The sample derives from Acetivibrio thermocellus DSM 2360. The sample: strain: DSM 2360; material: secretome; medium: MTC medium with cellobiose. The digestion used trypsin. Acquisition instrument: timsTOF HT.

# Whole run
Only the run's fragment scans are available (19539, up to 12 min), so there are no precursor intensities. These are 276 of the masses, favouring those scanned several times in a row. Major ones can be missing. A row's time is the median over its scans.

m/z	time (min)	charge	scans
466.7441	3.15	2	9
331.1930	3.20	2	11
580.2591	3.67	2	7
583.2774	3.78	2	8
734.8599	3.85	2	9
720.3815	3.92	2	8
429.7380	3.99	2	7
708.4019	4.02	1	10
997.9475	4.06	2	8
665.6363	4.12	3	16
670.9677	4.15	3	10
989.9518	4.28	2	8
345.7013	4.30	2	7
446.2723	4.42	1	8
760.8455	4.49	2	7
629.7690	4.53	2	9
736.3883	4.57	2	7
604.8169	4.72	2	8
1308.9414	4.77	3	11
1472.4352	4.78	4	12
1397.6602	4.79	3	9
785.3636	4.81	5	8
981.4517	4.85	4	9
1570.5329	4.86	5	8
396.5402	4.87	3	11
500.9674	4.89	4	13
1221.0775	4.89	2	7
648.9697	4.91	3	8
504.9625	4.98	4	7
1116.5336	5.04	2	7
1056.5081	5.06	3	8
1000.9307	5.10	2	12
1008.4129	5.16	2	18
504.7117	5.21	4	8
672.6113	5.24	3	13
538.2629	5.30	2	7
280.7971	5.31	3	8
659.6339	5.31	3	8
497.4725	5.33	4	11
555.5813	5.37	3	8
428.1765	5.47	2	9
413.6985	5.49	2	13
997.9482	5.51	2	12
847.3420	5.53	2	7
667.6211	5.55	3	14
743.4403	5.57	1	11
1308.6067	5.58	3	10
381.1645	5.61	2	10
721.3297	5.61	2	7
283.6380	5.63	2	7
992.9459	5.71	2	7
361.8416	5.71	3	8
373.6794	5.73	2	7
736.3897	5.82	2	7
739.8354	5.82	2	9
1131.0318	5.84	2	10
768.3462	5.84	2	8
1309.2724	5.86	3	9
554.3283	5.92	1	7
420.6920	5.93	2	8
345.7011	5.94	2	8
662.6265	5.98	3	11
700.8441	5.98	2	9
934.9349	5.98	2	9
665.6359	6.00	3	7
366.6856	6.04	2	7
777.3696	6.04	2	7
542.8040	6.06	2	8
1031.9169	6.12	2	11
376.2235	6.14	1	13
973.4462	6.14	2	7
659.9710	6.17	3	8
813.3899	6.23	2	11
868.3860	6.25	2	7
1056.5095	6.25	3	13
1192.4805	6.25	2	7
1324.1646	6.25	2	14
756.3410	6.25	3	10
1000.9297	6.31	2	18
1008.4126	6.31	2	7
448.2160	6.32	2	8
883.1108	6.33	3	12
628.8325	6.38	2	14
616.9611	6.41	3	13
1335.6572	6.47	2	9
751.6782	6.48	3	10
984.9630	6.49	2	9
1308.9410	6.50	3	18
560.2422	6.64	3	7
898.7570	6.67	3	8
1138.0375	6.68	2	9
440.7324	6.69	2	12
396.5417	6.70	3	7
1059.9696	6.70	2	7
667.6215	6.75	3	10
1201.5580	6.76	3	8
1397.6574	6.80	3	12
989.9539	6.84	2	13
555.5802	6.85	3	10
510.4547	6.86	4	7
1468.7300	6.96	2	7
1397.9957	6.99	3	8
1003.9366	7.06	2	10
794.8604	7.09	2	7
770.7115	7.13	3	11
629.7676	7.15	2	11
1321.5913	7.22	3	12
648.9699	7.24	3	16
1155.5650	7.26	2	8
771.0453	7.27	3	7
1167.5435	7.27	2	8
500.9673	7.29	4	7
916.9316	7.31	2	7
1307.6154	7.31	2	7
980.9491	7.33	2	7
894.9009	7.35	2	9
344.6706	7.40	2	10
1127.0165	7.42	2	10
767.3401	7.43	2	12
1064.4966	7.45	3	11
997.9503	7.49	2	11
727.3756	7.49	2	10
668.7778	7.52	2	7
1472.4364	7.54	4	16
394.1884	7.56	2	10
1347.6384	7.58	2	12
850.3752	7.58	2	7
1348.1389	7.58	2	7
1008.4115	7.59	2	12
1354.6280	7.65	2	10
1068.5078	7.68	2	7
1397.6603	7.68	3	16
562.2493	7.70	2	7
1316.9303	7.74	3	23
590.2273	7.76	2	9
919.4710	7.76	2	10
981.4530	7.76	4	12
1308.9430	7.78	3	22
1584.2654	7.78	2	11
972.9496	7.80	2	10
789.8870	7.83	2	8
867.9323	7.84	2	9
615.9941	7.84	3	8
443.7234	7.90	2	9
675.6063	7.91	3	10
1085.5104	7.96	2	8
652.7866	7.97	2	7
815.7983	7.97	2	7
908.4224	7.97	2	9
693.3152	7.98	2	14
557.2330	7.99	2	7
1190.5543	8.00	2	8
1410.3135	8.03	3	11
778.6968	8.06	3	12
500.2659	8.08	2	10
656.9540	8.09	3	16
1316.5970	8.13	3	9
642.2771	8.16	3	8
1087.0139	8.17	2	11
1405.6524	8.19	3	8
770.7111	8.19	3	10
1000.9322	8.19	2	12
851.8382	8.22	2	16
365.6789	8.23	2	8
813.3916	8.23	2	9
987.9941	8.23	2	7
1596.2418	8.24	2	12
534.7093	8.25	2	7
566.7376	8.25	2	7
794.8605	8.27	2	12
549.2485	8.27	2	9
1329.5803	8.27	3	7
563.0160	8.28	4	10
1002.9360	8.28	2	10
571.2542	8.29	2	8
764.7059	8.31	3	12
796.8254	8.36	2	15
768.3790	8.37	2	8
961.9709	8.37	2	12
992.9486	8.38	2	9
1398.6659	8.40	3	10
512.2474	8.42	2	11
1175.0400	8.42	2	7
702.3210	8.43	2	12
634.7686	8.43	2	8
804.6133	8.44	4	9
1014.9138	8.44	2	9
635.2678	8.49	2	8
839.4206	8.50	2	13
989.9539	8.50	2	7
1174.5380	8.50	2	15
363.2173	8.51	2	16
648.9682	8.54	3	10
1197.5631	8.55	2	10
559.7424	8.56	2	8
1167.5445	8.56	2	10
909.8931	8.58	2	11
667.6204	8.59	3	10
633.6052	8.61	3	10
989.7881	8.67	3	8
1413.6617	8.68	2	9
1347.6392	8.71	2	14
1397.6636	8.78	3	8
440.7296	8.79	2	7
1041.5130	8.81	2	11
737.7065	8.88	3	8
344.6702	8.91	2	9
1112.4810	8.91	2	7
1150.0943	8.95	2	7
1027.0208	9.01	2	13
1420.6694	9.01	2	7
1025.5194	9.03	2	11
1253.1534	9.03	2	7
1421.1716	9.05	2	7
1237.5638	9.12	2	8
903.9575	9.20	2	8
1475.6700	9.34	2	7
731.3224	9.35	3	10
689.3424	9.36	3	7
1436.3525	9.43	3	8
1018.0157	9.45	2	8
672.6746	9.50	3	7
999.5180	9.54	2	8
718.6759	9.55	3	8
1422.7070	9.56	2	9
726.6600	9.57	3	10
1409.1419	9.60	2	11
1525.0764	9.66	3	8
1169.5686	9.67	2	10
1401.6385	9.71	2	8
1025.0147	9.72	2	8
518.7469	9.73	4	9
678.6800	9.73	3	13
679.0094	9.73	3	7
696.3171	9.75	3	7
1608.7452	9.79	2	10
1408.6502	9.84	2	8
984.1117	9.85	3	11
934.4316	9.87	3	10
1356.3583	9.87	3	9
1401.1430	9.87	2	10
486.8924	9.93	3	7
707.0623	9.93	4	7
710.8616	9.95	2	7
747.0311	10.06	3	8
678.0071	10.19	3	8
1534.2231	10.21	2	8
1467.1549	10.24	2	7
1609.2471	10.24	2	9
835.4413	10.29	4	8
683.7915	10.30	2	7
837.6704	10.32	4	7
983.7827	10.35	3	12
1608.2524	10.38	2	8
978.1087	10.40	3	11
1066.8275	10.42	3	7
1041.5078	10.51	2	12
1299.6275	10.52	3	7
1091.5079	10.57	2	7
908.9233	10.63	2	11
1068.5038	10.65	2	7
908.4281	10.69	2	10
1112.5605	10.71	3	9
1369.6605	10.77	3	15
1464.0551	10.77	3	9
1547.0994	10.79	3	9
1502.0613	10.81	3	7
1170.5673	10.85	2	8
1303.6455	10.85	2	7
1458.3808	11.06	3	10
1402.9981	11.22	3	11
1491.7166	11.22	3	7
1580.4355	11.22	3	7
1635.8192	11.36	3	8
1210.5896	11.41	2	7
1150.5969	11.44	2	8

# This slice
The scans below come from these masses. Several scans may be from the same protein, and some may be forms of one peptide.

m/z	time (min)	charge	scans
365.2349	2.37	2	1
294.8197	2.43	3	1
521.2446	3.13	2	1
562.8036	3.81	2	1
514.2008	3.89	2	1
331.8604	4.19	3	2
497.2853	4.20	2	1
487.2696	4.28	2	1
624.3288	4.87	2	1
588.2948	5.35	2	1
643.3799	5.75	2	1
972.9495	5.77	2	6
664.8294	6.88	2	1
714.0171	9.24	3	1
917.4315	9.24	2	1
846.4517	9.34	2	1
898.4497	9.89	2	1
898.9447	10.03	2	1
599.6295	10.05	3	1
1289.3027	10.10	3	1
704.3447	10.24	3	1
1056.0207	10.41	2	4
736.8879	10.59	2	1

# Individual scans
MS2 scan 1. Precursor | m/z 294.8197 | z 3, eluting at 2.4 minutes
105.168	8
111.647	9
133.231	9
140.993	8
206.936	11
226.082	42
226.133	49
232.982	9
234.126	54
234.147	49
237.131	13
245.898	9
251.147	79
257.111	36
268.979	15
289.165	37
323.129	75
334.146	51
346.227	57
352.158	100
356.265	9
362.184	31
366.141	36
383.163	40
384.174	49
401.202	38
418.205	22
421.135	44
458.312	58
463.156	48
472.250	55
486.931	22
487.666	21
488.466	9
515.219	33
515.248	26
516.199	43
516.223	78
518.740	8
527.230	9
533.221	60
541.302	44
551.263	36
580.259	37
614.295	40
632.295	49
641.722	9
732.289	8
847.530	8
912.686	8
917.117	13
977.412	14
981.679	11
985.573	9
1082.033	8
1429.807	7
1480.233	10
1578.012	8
Fragment ions: y2 289.165, y3 418.205, y4 533.221, y5 632.295, b2 251.147, y4-H2O 515.219, y4-NH3 516.199, y5-H2O 614.295, int(HVD) 352.158
Sequence: IHVDENR (confidence 95%)
From: Carbohydrate binding family 6 (Cthe_3012, A3DJS9)

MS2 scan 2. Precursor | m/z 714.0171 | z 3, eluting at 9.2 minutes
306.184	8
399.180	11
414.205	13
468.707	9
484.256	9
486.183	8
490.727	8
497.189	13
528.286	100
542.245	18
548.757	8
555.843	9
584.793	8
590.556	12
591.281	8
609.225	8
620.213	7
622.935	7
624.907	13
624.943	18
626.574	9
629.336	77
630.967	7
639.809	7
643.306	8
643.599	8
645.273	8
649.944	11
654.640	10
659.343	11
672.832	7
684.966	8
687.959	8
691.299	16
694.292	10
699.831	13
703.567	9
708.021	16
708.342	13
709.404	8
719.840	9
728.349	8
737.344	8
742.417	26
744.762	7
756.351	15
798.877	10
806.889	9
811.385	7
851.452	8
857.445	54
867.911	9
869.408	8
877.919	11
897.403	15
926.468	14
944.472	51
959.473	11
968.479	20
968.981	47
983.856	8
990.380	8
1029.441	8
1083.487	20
Fragment ions: y4 528.286, y5 629.336, y6 742.417, y7 857.445, y8 944.472, y17^2 968.479, b9 897.403, b10 1083.487, b10^2 542.245, b14^2 756.351, b15^2 806.889, y3-NH3 414.205, y8-H2O 926.468, y17-H2O^2 959.473, b13-NH3^2 691.299, a9 869.408, precursor-H2O^3 708.021, precursor-NH3^3 708.342
Sequence: GFGGMNHPVWISDLTPQQR (confidence 90%)
From: Carbohydrate binding family 6 (Cthe_3012, A3DJS9)

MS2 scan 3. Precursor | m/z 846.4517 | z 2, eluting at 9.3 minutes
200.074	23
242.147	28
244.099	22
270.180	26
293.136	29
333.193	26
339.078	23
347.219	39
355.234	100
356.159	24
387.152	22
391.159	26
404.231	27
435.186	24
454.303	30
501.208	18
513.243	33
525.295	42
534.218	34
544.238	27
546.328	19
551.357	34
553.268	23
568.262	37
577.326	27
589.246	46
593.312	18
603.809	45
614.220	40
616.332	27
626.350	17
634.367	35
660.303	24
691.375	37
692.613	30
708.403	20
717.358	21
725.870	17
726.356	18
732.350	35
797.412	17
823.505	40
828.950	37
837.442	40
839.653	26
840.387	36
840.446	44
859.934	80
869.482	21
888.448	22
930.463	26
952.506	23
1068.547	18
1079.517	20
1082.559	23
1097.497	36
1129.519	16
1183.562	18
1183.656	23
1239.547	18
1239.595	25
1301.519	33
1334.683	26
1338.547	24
Fragment ions: y6 691.375, y13^2 725.870, b2 242.147, b3 355.234, b4 454.303, b6 626.350, y13-NH3^2 717.358, b11-H2O 1183.656, precursor-H2O^2 837.442
Sequence: IQLVGDDLFVTNTTR (confidence 25%)
From: Enolase (eno, A3DBQ5), if the peptide is right

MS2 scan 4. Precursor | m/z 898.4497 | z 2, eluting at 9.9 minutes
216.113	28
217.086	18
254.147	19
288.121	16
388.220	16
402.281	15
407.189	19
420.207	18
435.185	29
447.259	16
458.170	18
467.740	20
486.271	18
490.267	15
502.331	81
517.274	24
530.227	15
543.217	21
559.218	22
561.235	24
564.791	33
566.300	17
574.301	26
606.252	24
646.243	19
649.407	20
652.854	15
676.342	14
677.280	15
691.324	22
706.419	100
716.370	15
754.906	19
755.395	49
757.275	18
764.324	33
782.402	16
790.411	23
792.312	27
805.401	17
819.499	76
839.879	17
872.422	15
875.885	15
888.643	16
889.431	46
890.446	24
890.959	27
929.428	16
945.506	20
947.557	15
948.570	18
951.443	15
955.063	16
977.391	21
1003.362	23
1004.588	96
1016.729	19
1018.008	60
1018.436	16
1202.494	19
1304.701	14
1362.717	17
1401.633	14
Fragment ions: y4 502.331, y5 649.407, y6 706.419, y7 819.499, y8 947.557, y9 1004.588, y12 1304.701, y12^2 652.854, y14^2 754.906, y15^2 790.411, b2 217.086, b3 288.121, b4 435.185, b6 606.252, b8 792.312, b10 977.391, b7-NH3 646.243, a4 407.189, a8 764.324, precursor-H2O^2 889.431
Sequence: DTAFGNGEGQLGFTILR (confidence 99%)
From: Carbohydrate binding family 6 (Cthe_3012, A3DJS9)

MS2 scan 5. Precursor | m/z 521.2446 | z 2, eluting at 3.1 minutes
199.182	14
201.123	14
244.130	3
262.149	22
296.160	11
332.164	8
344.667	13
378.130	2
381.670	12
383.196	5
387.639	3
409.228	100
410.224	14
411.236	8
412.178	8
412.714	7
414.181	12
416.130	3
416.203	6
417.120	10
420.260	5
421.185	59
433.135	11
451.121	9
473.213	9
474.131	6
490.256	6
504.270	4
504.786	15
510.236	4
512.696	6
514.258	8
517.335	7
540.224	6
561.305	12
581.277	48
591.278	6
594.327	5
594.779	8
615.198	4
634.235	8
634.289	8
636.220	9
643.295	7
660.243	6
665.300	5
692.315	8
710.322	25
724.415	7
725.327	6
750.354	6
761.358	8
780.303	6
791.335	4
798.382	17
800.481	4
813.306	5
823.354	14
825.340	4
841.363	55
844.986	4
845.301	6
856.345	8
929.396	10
Fragment ions: y3 409.228, y5 581.277, y6 710.322, y7 841.363, y7^2 421.185, b2 201.123, b3 332.164, y6-H2O 692.315, y7-H2O 823.354, y7-H2O^2 412.178
Sequence: SIMEGDPHR (confidence 95%)
From: NADH dehydrogenase (Quinone) (Cthe_0429, A3DCI8)

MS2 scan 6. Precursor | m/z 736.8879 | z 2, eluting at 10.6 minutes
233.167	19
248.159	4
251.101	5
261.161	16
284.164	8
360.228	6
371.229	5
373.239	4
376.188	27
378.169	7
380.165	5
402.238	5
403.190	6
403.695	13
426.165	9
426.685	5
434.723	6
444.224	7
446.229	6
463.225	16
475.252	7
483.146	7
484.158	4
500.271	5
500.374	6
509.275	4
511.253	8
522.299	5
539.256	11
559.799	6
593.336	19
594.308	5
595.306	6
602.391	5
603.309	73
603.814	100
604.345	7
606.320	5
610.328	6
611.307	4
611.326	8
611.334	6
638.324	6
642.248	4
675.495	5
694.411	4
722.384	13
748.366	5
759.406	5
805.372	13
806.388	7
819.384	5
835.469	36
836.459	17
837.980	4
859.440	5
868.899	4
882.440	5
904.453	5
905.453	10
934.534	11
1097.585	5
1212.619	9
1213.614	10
Fragment ions: y4 522.299, y5 593.336, y6 722.384, y7 835.469, y8 934.534, y9 1097.585, y10 1212.619, b2 261.161, b3 376.188, b4 539.256, b5 638.324, a2 233.167, a4 511.253, a5 610.328, int(DYV) 378.169, y10 13C 1213.614
Sequence: FLDYVIEAAYLR (confidence 99%)
From: Lipoprotein (Cthe_1828, A3DGH0)

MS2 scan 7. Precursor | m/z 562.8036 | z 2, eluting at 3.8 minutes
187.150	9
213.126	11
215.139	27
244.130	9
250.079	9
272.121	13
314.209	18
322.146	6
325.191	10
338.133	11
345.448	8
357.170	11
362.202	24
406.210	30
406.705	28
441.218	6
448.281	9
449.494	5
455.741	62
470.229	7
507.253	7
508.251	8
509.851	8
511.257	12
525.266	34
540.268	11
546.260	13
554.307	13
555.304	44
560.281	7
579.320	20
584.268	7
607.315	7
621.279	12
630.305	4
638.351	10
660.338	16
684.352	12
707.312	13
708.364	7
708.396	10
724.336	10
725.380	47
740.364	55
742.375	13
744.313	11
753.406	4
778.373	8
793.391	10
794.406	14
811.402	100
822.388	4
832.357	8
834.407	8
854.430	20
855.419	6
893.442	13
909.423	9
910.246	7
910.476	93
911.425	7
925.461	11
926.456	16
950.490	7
Fragment ions: y4 554.307, y6 740.364, y7 811.402, y7^2 406.210, y8 910.476, y8^2 455.741, b2 215.139, b3 314.209, b7 708.364, b9 950.490, y7-H2O 793.391, y8-NH3 893.442
Sequence: TIVAGEHIER (confidence 99%)
From: NADH dehydrogenase (Quinone) (Cthe_0429, A3DCI8)

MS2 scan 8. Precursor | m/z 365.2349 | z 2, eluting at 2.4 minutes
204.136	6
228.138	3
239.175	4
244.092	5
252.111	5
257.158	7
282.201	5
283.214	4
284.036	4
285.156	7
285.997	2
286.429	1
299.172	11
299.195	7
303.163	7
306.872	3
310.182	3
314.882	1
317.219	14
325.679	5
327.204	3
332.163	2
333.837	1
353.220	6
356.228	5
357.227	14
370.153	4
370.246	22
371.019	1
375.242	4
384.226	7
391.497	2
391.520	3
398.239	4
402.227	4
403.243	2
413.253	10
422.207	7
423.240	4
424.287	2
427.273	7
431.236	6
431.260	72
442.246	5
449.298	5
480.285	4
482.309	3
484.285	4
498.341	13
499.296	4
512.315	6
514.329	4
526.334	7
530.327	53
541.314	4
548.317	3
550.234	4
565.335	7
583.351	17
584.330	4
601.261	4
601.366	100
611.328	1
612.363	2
Fragment ions: y2 204.136, y3 317.219, y5 431.260, y6 530.327, y7 601.366, b4 356.228, b5 413.253, b6 526.334, b7 583.351, y6-NH3^2 257.158, y7-NH3 584.330, b7-H2O 565.335, a6 498.341, int(AVGG) 285.156, int(VGGL) 327.204
Sequence: KAVGGLGK (confidence 95%)
From: Dermcidin (DCD, P81605, Homo sapiens), a common contaminant

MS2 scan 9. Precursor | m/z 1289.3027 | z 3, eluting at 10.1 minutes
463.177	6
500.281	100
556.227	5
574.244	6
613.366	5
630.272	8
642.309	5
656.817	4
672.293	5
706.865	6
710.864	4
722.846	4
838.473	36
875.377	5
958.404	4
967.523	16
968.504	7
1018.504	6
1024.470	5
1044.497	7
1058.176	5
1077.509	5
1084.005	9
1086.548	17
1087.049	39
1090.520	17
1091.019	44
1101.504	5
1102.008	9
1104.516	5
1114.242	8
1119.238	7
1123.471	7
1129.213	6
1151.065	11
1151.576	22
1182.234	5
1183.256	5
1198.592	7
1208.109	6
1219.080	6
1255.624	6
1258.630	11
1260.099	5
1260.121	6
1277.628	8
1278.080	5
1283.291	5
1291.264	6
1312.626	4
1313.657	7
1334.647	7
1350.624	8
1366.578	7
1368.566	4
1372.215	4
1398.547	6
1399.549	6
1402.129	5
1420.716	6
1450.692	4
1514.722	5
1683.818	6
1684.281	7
Fragment ions: y4 500.281, y5 613.366, y7 838.473, y8 967.523, y11 1198.592, y12 1255.624, y13 1312.626, y13^2 656.817, y21^2 1086.548, y22^2 1151.065, b6 630.272, b9 875.377, b11 1123.471, b13 1350.624, b10-H2O 958.404, precursor-NH3^3 1283.291, y21^2 13C 1087.049, y22^2 13C 1151.576
Sequence: ESDINASGTTFQVTLEPQSVTTFVGGGSSEPQIPVER via the M+1 peak (confidence 80%) / ESDINASGTTFQVTLEPQ[+0.9840]SVTTFVGGGSSEPQIPVER (confidence 5%)
From: Carbohydrate binding family 6 (Cthe_3012, A3DJS9)

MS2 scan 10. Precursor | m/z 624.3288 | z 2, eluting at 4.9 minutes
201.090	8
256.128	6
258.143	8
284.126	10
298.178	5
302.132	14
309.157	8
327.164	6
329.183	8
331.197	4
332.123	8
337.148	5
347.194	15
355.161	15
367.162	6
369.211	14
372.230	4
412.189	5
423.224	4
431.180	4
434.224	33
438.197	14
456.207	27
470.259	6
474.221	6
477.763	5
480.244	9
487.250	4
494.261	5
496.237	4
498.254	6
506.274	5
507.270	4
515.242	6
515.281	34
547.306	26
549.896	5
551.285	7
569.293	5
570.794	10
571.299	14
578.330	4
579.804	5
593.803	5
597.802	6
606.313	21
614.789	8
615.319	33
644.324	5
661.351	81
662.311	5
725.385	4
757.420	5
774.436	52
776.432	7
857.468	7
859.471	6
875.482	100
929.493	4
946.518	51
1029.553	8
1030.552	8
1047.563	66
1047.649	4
Fragment ions: y3 347.194, y4 434.224, y5 547.306, y6 661.351, y7 774.436, y8 875.482, y9 946.518, y10 1047.563, b2 201.090, b3 302.132, b5 474.221, y2-H2O 258.143, y3-H2O 329.183, y6-NH3 644.324, y7-NH3 757.420, y8-H2O 857.468, y9-NH3 929.493, y10-H2O 1029.553, y10-NH3 1030.552, y10-H2O^2 515.281, y11-H2O^2 579.804, b3-H2O 284.126, b4-H2O 355.161, b5-H2O 456.207, b6-H2O 569.293, precursor-H2O^2 615.319
Sequence: AETATINLSAEK (confidence 99%)
From: Carbohydrate binding family 6 (Cthe_3012, A3DJS9)

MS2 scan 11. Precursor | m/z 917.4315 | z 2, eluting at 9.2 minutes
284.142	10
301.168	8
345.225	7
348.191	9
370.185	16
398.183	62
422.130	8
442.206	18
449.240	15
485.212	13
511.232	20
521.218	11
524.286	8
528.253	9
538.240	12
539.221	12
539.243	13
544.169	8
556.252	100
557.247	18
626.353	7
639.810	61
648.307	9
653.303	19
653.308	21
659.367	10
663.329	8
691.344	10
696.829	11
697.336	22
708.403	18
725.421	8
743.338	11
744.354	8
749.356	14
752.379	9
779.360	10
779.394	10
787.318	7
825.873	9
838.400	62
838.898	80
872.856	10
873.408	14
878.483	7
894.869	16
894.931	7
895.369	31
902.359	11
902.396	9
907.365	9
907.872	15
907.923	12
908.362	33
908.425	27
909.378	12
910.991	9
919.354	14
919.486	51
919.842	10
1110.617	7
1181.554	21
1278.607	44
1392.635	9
Fragment ions: y4 524.286, y6 752.379, y11 1278.607, y11^2 639.810, y12 1392.635, y12^2 696.829, y14^2 838.400, b4 442.206, b5 556.252, b6 653.303, b11 1181.554, y15-NH3^2 873.408, b5-H2O 538.240, b5-NH3 539.221, a5 528.253, precursor-H2O^2 908.425, int(PWN) 398.183, int(SPWN) 485.212, y14^2 13C 838.898
Sequence: ASPWNPPSNMVETFTR (confidence 90%)
From: Carbohydrate binding family 6 (Cthe_3012, A3DJS9)

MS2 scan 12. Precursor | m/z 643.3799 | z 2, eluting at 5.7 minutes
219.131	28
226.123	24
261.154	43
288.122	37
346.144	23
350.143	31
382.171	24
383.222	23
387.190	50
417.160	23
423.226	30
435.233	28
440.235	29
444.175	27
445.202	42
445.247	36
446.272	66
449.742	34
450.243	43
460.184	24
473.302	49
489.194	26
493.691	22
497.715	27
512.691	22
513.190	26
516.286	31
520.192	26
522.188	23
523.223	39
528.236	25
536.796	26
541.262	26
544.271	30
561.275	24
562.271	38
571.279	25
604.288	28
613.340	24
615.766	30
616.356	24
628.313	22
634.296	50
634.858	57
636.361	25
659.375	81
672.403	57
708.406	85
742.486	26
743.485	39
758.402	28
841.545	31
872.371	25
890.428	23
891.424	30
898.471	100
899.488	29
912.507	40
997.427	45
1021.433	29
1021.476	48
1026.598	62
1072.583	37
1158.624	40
Fragment ions: y2 261.154, y4 473.302, y7 742.486, y8 841.545, b4 445.202, b5 544.271, b9 912.507, precursor-NH3^2 634.858
Sequence: KDNSVVAVVINK (confidence 90%)
From: Carbohydrate binding family 6 (Cthe_3012, A3DJS9)

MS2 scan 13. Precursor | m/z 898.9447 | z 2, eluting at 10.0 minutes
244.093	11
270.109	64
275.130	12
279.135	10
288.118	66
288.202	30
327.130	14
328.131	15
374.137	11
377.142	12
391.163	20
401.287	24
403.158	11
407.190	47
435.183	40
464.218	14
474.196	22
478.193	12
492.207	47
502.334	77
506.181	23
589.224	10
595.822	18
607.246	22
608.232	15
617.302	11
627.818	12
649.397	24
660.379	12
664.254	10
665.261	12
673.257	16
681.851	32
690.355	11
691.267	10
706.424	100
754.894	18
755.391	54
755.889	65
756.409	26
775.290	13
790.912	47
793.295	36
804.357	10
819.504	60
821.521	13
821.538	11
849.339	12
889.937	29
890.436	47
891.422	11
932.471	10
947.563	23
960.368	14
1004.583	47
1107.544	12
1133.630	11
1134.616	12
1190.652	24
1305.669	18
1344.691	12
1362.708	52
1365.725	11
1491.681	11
Against scan 4, this peptide measures about 0.99 Da heavier. The peaks in common include that scan's b3, b4, y4, y5, y6, y7, y8 and y9. Moved by the same mass, divided by the ion's charge: that scan's b8 to 793.295, y12 to 1305.669, y14^2 to 755.391, y15^2 to 790.912.
Fragment ions: y2 288.202, y3 401.287, y4 502.334, y5 649.397, y6 706.424, y7 819.504, y8 947.563, y9 1004.583, y10 1133.630, y11 1190.652, y11^2 595.822, y12 1305.669, y13 1362.708, y13^2 681.851, y14^2 755.391, y15^2 790.912, b3 288.118, b4 435.183, b5 492.207, b7 664.254, b8 793.295, y13-H2O 1344.691, b3-H2O 270.109, b5-H2O 474.196, b6-H2O 589.224, b8-H2O 775.290, b10-H2O 960.368, b15-H2O 1491.681, a4 407.190, precursor-H2O^2 889.937, precursor-NH3^2 890.436, int(GEG) 244.093, int(FGN[+0.9840]G) 377.142, int(AFGN[+0.9840]) 391.163, y14^2 13C 755.889
Sequence: DTAFGN[+0.9840]GEGQLGFTILR (confidence 99%)
From: Carbohydrate binding family 6 (Cthe_3012, A3DJS9)

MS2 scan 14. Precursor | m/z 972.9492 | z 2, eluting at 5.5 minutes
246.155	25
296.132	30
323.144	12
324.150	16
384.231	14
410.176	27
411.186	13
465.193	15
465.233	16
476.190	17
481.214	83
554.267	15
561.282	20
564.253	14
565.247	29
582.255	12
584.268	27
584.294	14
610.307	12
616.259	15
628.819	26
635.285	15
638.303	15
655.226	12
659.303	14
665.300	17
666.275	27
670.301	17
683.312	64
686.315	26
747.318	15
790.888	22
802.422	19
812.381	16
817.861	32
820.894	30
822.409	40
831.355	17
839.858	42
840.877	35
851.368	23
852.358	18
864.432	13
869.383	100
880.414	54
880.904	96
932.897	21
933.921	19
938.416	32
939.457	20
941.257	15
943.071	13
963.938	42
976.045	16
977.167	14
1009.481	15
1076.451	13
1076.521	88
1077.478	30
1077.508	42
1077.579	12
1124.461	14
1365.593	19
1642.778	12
Fragment ions: none made
Sequence: unknown

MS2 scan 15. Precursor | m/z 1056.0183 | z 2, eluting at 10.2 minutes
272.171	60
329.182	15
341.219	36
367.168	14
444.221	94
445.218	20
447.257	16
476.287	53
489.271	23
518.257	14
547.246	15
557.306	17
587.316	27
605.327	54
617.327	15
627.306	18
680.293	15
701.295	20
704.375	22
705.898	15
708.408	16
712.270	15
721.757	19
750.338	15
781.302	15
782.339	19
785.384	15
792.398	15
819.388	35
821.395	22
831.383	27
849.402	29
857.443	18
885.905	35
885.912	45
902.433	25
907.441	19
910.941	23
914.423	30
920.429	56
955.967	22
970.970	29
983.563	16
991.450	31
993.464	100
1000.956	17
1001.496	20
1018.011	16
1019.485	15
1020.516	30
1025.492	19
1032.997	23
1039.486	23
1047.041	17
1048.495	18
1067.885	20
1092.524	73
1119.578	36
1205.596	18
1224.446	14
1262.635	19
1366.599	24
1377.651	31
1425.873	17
Fragment ions: y2 272.171, y4 444.221, y5 557.306, y6 704.375, y7 819.388, y9 993.464, y10 1092.524, y12 1262.635, y13 1377.651, y16^2 885.912, y17^2 914.423, y18^2 970.970, b4 341.219, b6 605.327, b8 849.402, b9 920.429, b10 1019.485, b12 1205.596, b6-H2O 587.316, b8-H2O 831.383, b9-H2O 902.433, b10-H2O 1001.496, int(ILGY) 447.257
Sequence: GILGYTEDAVVSSDFIGDPR (confidence 99%)
From: Glyceraldehyde-3-phosphate dehydrogenase (Cthe_0137, A3DBP9)

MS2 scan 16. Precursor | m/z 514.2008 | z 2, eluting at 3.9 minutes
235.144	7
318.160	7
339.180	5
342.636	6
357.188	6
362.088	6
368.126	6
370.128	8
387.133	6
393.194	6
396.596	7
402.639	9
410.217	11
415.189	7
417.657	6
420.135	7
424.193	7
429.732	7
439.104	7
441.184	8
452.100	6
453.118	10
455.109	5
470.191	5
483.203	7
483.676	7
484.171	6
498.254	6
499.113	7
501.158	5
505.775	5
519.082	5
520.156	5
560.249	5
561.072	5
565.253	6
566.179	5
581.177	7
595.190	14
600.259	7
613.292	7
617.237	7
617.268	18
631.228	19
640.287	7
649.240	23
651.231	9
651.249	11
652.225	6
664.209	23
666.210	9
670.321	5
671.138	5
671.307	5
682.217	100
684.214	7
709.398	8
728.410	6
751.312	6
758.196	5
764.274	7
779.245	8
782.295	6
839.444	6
Fragment ions: none made
Sequence: unknown

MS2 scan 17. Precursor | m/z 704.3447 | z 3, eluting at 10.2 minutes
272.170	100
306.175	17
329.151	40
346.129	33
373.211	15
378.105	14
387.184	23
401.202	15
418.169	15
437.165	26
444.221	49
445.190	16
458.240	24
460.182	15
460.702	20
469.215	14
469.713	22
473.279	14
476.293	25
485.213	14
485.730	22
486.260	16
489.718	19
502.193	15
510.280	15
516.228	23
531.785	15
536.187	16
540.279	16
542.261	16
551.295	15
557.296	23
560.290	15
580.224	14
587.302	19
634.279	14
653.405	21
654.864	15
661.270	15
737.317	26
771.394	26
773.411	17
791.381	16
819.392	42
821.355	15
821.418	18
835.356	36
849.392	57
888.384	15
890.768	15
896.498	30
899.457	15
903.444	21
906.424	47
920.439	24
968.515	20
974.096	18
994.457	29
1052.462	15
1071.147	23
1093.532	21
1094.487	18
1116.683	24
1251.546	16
Same neutral mass as scan 15, in a different charge state and at about the same time. Recurring here: scan 15's b8, b9, y2, y4, y5 and y7.
Fragment ions: y2 272.170, y4 444.221, y5 557.296, y7 819.392, y8 906.424, b8 849.392, b9 920.439, y5-NH3 540.279, y11-H2O^2 587.302, b5-H2O 486.260, int(SSDF) 437.165
Sequence: GILGYTEDAVVSSDFIGDPR (confidence 90%)
From: Glyceraldehyde-3-phosphate dehydrogenase (Cthe_0137, A3DBP9)

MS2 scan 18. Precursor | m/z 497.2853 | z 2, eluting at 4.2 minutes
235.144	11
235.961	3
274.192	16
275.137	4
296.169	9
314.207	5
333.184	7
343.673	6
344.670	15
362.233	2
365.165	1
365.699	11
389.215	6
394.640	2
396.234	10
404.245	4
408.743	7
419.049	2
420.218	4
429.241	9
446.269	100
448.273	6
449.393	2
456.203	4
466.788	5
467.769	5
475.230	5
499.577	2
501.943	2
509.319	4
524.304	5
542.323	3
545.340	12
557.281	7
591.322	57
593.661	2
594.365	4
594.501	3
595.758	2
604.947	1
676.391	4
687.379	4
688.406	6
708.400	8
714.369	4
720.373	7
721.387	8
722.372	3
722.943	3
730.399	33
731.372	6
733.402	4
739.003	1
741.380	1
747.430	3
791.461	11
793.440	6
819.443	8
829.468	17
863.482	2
Fragment ions: y2 274.192, y5 591.322, y5^2 296.169, y6 747.430, b6 720.373, b7 819.443, y3-NH3 420.218, y6-NH3 730.399, y6-NH3^2 365.699, y7-NH3 829.468, a7 791.461
Sequence: FVRPGYVR (confidence 90%)
From: Carbohydrate binding family 6 (Cthe_3012, A3DJS9)

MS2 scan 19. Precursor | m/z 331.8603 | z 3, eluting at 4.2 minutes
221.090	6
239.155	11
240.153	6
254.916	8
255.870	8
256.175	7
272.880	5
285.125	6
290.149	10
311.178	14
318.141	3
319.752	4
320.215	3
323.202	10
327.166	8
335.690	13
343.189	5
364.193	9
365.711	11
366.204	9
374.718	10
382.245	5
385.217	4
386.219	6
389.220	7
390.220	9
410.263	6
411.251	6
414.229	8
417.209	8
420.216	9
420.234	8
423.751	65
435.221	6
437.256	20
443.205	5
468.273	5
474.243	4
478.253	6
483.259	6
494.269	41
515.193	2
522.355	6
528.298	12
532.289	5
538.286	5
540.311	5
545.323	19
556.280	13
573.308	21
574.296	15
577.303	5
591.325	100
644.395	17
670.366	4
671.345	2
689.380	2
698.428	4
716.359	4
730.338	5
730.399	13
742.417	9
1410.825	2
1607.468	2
Fragment ions: y3 437.256, y4 494.269, y5 591.325, y7^2 423.751, y2-H2O 256.175, y3-NH3 420.216, y5-NH3 574.296, y6-NH3 730.399, y6-NH3^2 365.711, b3-NH3 386.219, int(GY) 221.090, int(RPGY) 474.243
Sequence: FVRPGYVR (confidence 95%)
From: Carbohydrate binding family 6 (Cthe_3012, A3DJS9)

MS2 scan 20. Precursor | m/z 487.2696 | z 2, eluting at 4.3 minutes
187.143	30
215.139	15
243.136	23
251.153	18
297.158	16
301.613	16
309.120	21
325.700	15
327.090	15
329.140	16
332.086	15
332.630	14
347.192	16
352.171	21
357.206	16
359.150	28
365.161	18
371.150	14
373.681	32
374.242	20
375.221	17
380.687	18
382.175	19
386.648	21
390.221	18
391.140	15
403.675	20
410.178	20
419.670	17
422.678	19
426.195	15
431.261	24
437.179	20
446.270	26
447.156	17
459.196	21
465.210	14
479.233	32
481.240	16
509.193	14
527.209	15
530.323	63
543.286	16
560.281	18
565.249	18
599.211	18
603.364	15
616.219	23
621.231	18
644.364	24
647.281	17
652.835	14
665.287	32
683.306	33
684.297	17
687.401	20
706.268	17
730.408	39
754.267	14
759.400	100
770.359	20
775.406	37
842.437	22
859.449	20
Fragment ions: y3 374.242, y4 431.261, y5 530.323, y6 644.364, y7 759.400, b2 215.139, b5 543.286, b4-H2O 426.195, a2 187.143
Sequence: TIDNVGNIK (confidence 98%)
From: 3-isopropylmalate dehydratase large subunit (leuC, A3DHI4)

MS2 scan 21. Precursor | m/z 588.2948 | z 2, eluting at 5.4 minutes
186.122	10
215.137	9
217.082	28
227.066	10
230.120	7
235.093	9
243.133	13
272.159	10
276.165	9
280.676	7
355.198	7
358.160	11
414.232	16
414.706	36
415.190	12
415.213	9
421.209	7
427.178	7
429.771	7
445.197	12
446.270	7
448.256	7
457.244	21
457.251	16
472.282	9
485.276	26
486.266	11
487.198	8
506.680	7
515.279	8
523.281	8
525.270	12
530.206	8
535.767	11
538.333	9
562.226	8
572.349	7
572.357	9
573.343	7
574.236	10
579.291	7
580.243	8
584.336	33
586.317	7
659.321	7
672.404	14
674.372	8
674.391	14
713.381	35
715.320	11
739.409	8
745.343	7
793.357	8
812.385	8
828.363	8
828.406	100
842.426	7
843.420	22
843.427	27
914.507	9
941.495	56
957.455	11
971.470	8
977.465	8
Fragment ions: y2 235.093, b4 414.232, b5 485.276, b6 584.336, b7 713.381, b8 828.406, b8^2 414.706, b9 941.495, b10^2 535.767, y2-H2O 217.082, y4-H2O 445.197, y5-H2O 574.236, precursor-H2O^2 579.291, int(GK) 186.122, int(LE-CO) 215.137, int(LE) 243.133, int(EDL) 358.160, int(EDLE) 487.198
Sequence: LGKDAVEDLES (confidence 99%)
From: Dermcidin (DCD, P81605, Homo sapiens), a common contaminant

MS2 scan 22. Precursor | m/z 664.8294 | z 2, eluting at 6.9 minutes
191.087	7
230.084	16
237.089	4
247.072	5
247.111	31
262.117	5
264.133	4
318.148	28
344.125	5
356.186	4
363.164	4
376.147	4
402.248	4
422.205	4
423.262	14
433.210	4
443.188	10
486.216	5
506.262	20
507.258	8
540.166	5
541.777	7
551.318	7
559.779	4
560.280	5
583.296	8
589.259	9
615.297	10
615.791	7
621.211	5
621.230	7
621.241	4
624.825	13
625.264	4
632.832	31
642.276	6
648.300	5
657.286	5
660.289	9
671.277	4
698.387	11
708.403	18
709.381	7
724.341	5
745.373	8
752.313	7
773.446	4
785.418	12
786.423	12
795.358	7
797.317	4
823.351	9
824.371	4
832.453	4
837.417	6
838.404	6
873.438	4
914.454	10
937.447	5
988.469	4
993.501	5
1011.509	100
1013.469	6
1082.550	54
Fragment ions: y3 423.262, y4 551.318, y5 698.387, y6 785.418, y7 914.454, y8 1011.509, y8^2 506.262, y9 1082.550, y9^2 541.777, y10^2 615.297, b2 247.111, b3 318.148, y8-H2O 993.501, y10-CH4SO^2 583.296, precursor-CH4SO^2 632.832, int(SFQ) 363.164, int(PESFQ) 589.259, y6 13C 786.423
Sequence: VM[+15.9949]APESFQYLK (confidence 99%)
From: Carbohydrate binding family 6 (Cthe_3012, A3DJS9)

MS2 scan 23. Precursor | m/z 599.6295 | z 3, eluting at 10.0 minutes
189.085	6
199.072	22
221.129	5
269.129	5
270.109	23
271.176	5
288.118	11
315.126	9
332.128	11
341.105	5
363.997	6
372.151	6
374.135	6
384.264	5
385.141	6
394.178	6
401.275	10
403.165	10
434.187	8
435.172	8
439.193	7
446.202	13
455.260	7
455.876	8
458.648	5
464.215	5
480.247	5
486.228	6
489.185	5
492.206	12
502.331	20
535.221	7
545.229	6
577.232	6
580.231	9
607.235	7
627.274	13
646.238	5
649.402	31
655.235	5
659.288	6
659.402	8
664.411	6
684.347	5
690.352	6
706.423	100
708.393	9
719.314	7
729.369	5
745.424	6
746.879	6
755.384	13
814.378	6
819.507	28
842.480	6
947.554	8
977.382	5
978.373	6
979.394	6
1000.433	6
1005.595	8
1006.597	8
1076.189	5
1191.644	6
The same neutral mass as scan 13, in a different charge state and at about the same time. Shared peaks include that scan's b3, b5, y4, y5, y6, y7, y8 and y14^2.
Fragment ions: y4 502.331, y5 649.402, y6 706.423, y7 819.507, y8 947.554, y14^2 755.384, b3 288.118, b5 492.206, b6 607.235, b10 978.373, y2-NH3 271.176, y3-NH3 384.264, y14-NH3^2 746.879, b2-H2O 199.072, b3-H2O 270.109, b7-H2O 646.238, a2 189.085, a5 464.215, int(EGQ) 315.126, int(GEGQ) 372.151
Sequence: DTAFGN[+0.9840]GEGQLGFTILR (confidence 95%)
From: Carbohydrate binding family 6 (Cthe_3012, A3DJS9)

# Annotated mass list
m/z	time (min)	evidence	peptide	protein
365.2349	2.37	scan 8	KAVGGLGK	DCD of Homo sapiens, a contaminant
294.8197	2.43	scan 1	IHVDENR	Carbohydrate binding family 6 (A3DJS9)
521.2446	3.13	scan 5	SIMEGDPHR	NADH dehydrogenase (Quinone) (A3DCI8)
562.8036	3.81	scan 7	TIVAGEHIER	NADH dehydrogenase (Quinone) (A3DCI8)
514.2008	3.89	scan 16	not assigned	-
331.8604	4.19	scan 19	FVRPGYVR	Carbohydrate binding family 6 (A3DJS9)
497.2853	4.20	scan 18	FVRPGYVR	Carbohydrate binding family 6 (A3DJS9)
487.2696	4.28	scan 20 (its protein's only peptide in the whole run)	TIDNVGNIK	leuC (rests on one peptide)
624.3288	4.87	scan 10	AETATINLSAEK	Carbohydrate binding family 6 (A3DJS9)
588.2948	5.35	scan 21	LGKDAVEDLES	DCD of Homo sapiens, a contaminant
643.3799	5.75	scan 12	KDNSVVAVVINK	Carbohydrate binding family 6 (A3DJS9)
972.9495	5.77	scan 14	not assigned	-
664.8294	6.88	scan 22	VM[+15.9949]APESFQYLK	Carbohydrate binding family 6 (A3DJS9)
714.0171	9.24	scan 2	GFGGMNHPVWISDLTPQQR	Carbohydrate binding family 6 (A3DJS9)
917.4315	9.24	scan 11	ASPWNPPSNMVETFTR	Carbohydrate binding family 6 (A3DJS9)
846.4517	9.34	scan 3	IQLVGDDLFVTNTTR (only a guess)	eno, if the peptide is right
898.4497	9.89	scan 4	DTAFGNGEGQLGFTILR	Carbohydrate binding family 6 (A3DJS9)
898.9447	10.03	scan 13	DTAFGN[+0.9840]GEGQLGFTILR	Carbohydrate binding family 6 (A3DJS9)
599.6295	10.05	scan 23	DTAFGN[+0.9840]GEGQLGFTILR	Carbohydrate binding family 6 (A3DJS9)
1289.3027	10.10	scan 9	ESDINASGTTFQVTLEPQSVTTFVGGGSSEPQIPVER via the M+1 peak (uncertain)	Carbohydrate binding family 6 (A3DJS9)
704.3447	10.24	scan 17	GILGYTEDAVVSSDFIGDPR	Glyceraldehyde-3-phosphate dehydrogenase (A3DBP9)
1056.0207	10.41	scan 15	GILGYTEDAVVSSDFIGDPR	Glyceraldehyde-3-phosphate dehydrogenase (A3DBP9)
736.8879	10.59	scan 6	FLDYVIEAAYLR	Lipoprotein (A3DGH0)

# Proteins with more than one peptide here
- Scans 1, 2, 4, 9, 10, 11, 12, 13, 18, 19, 22 and 23: 9 peptides of Carbohydrate binding family 6 (Cthe_3012, A3DJS9). These scans cover residues 31-42, 47-89, 111-126, 199-209, 325-332, 352-363 and 396-432 of its 630 residues.
- Scans 5 and 7: 2 peptides of NADH dehydrogenase (Quinone) (Cthe_0429, A3DCI8). These scans cover residues 111-120 and 234-242 of its 624 residues.
- Scans 8 and 21: 2 peptides of Dermcidin (DCD, P81605, Homo sapiens), a common contaminant. These scans cover residues 75-93 of its 110 residues.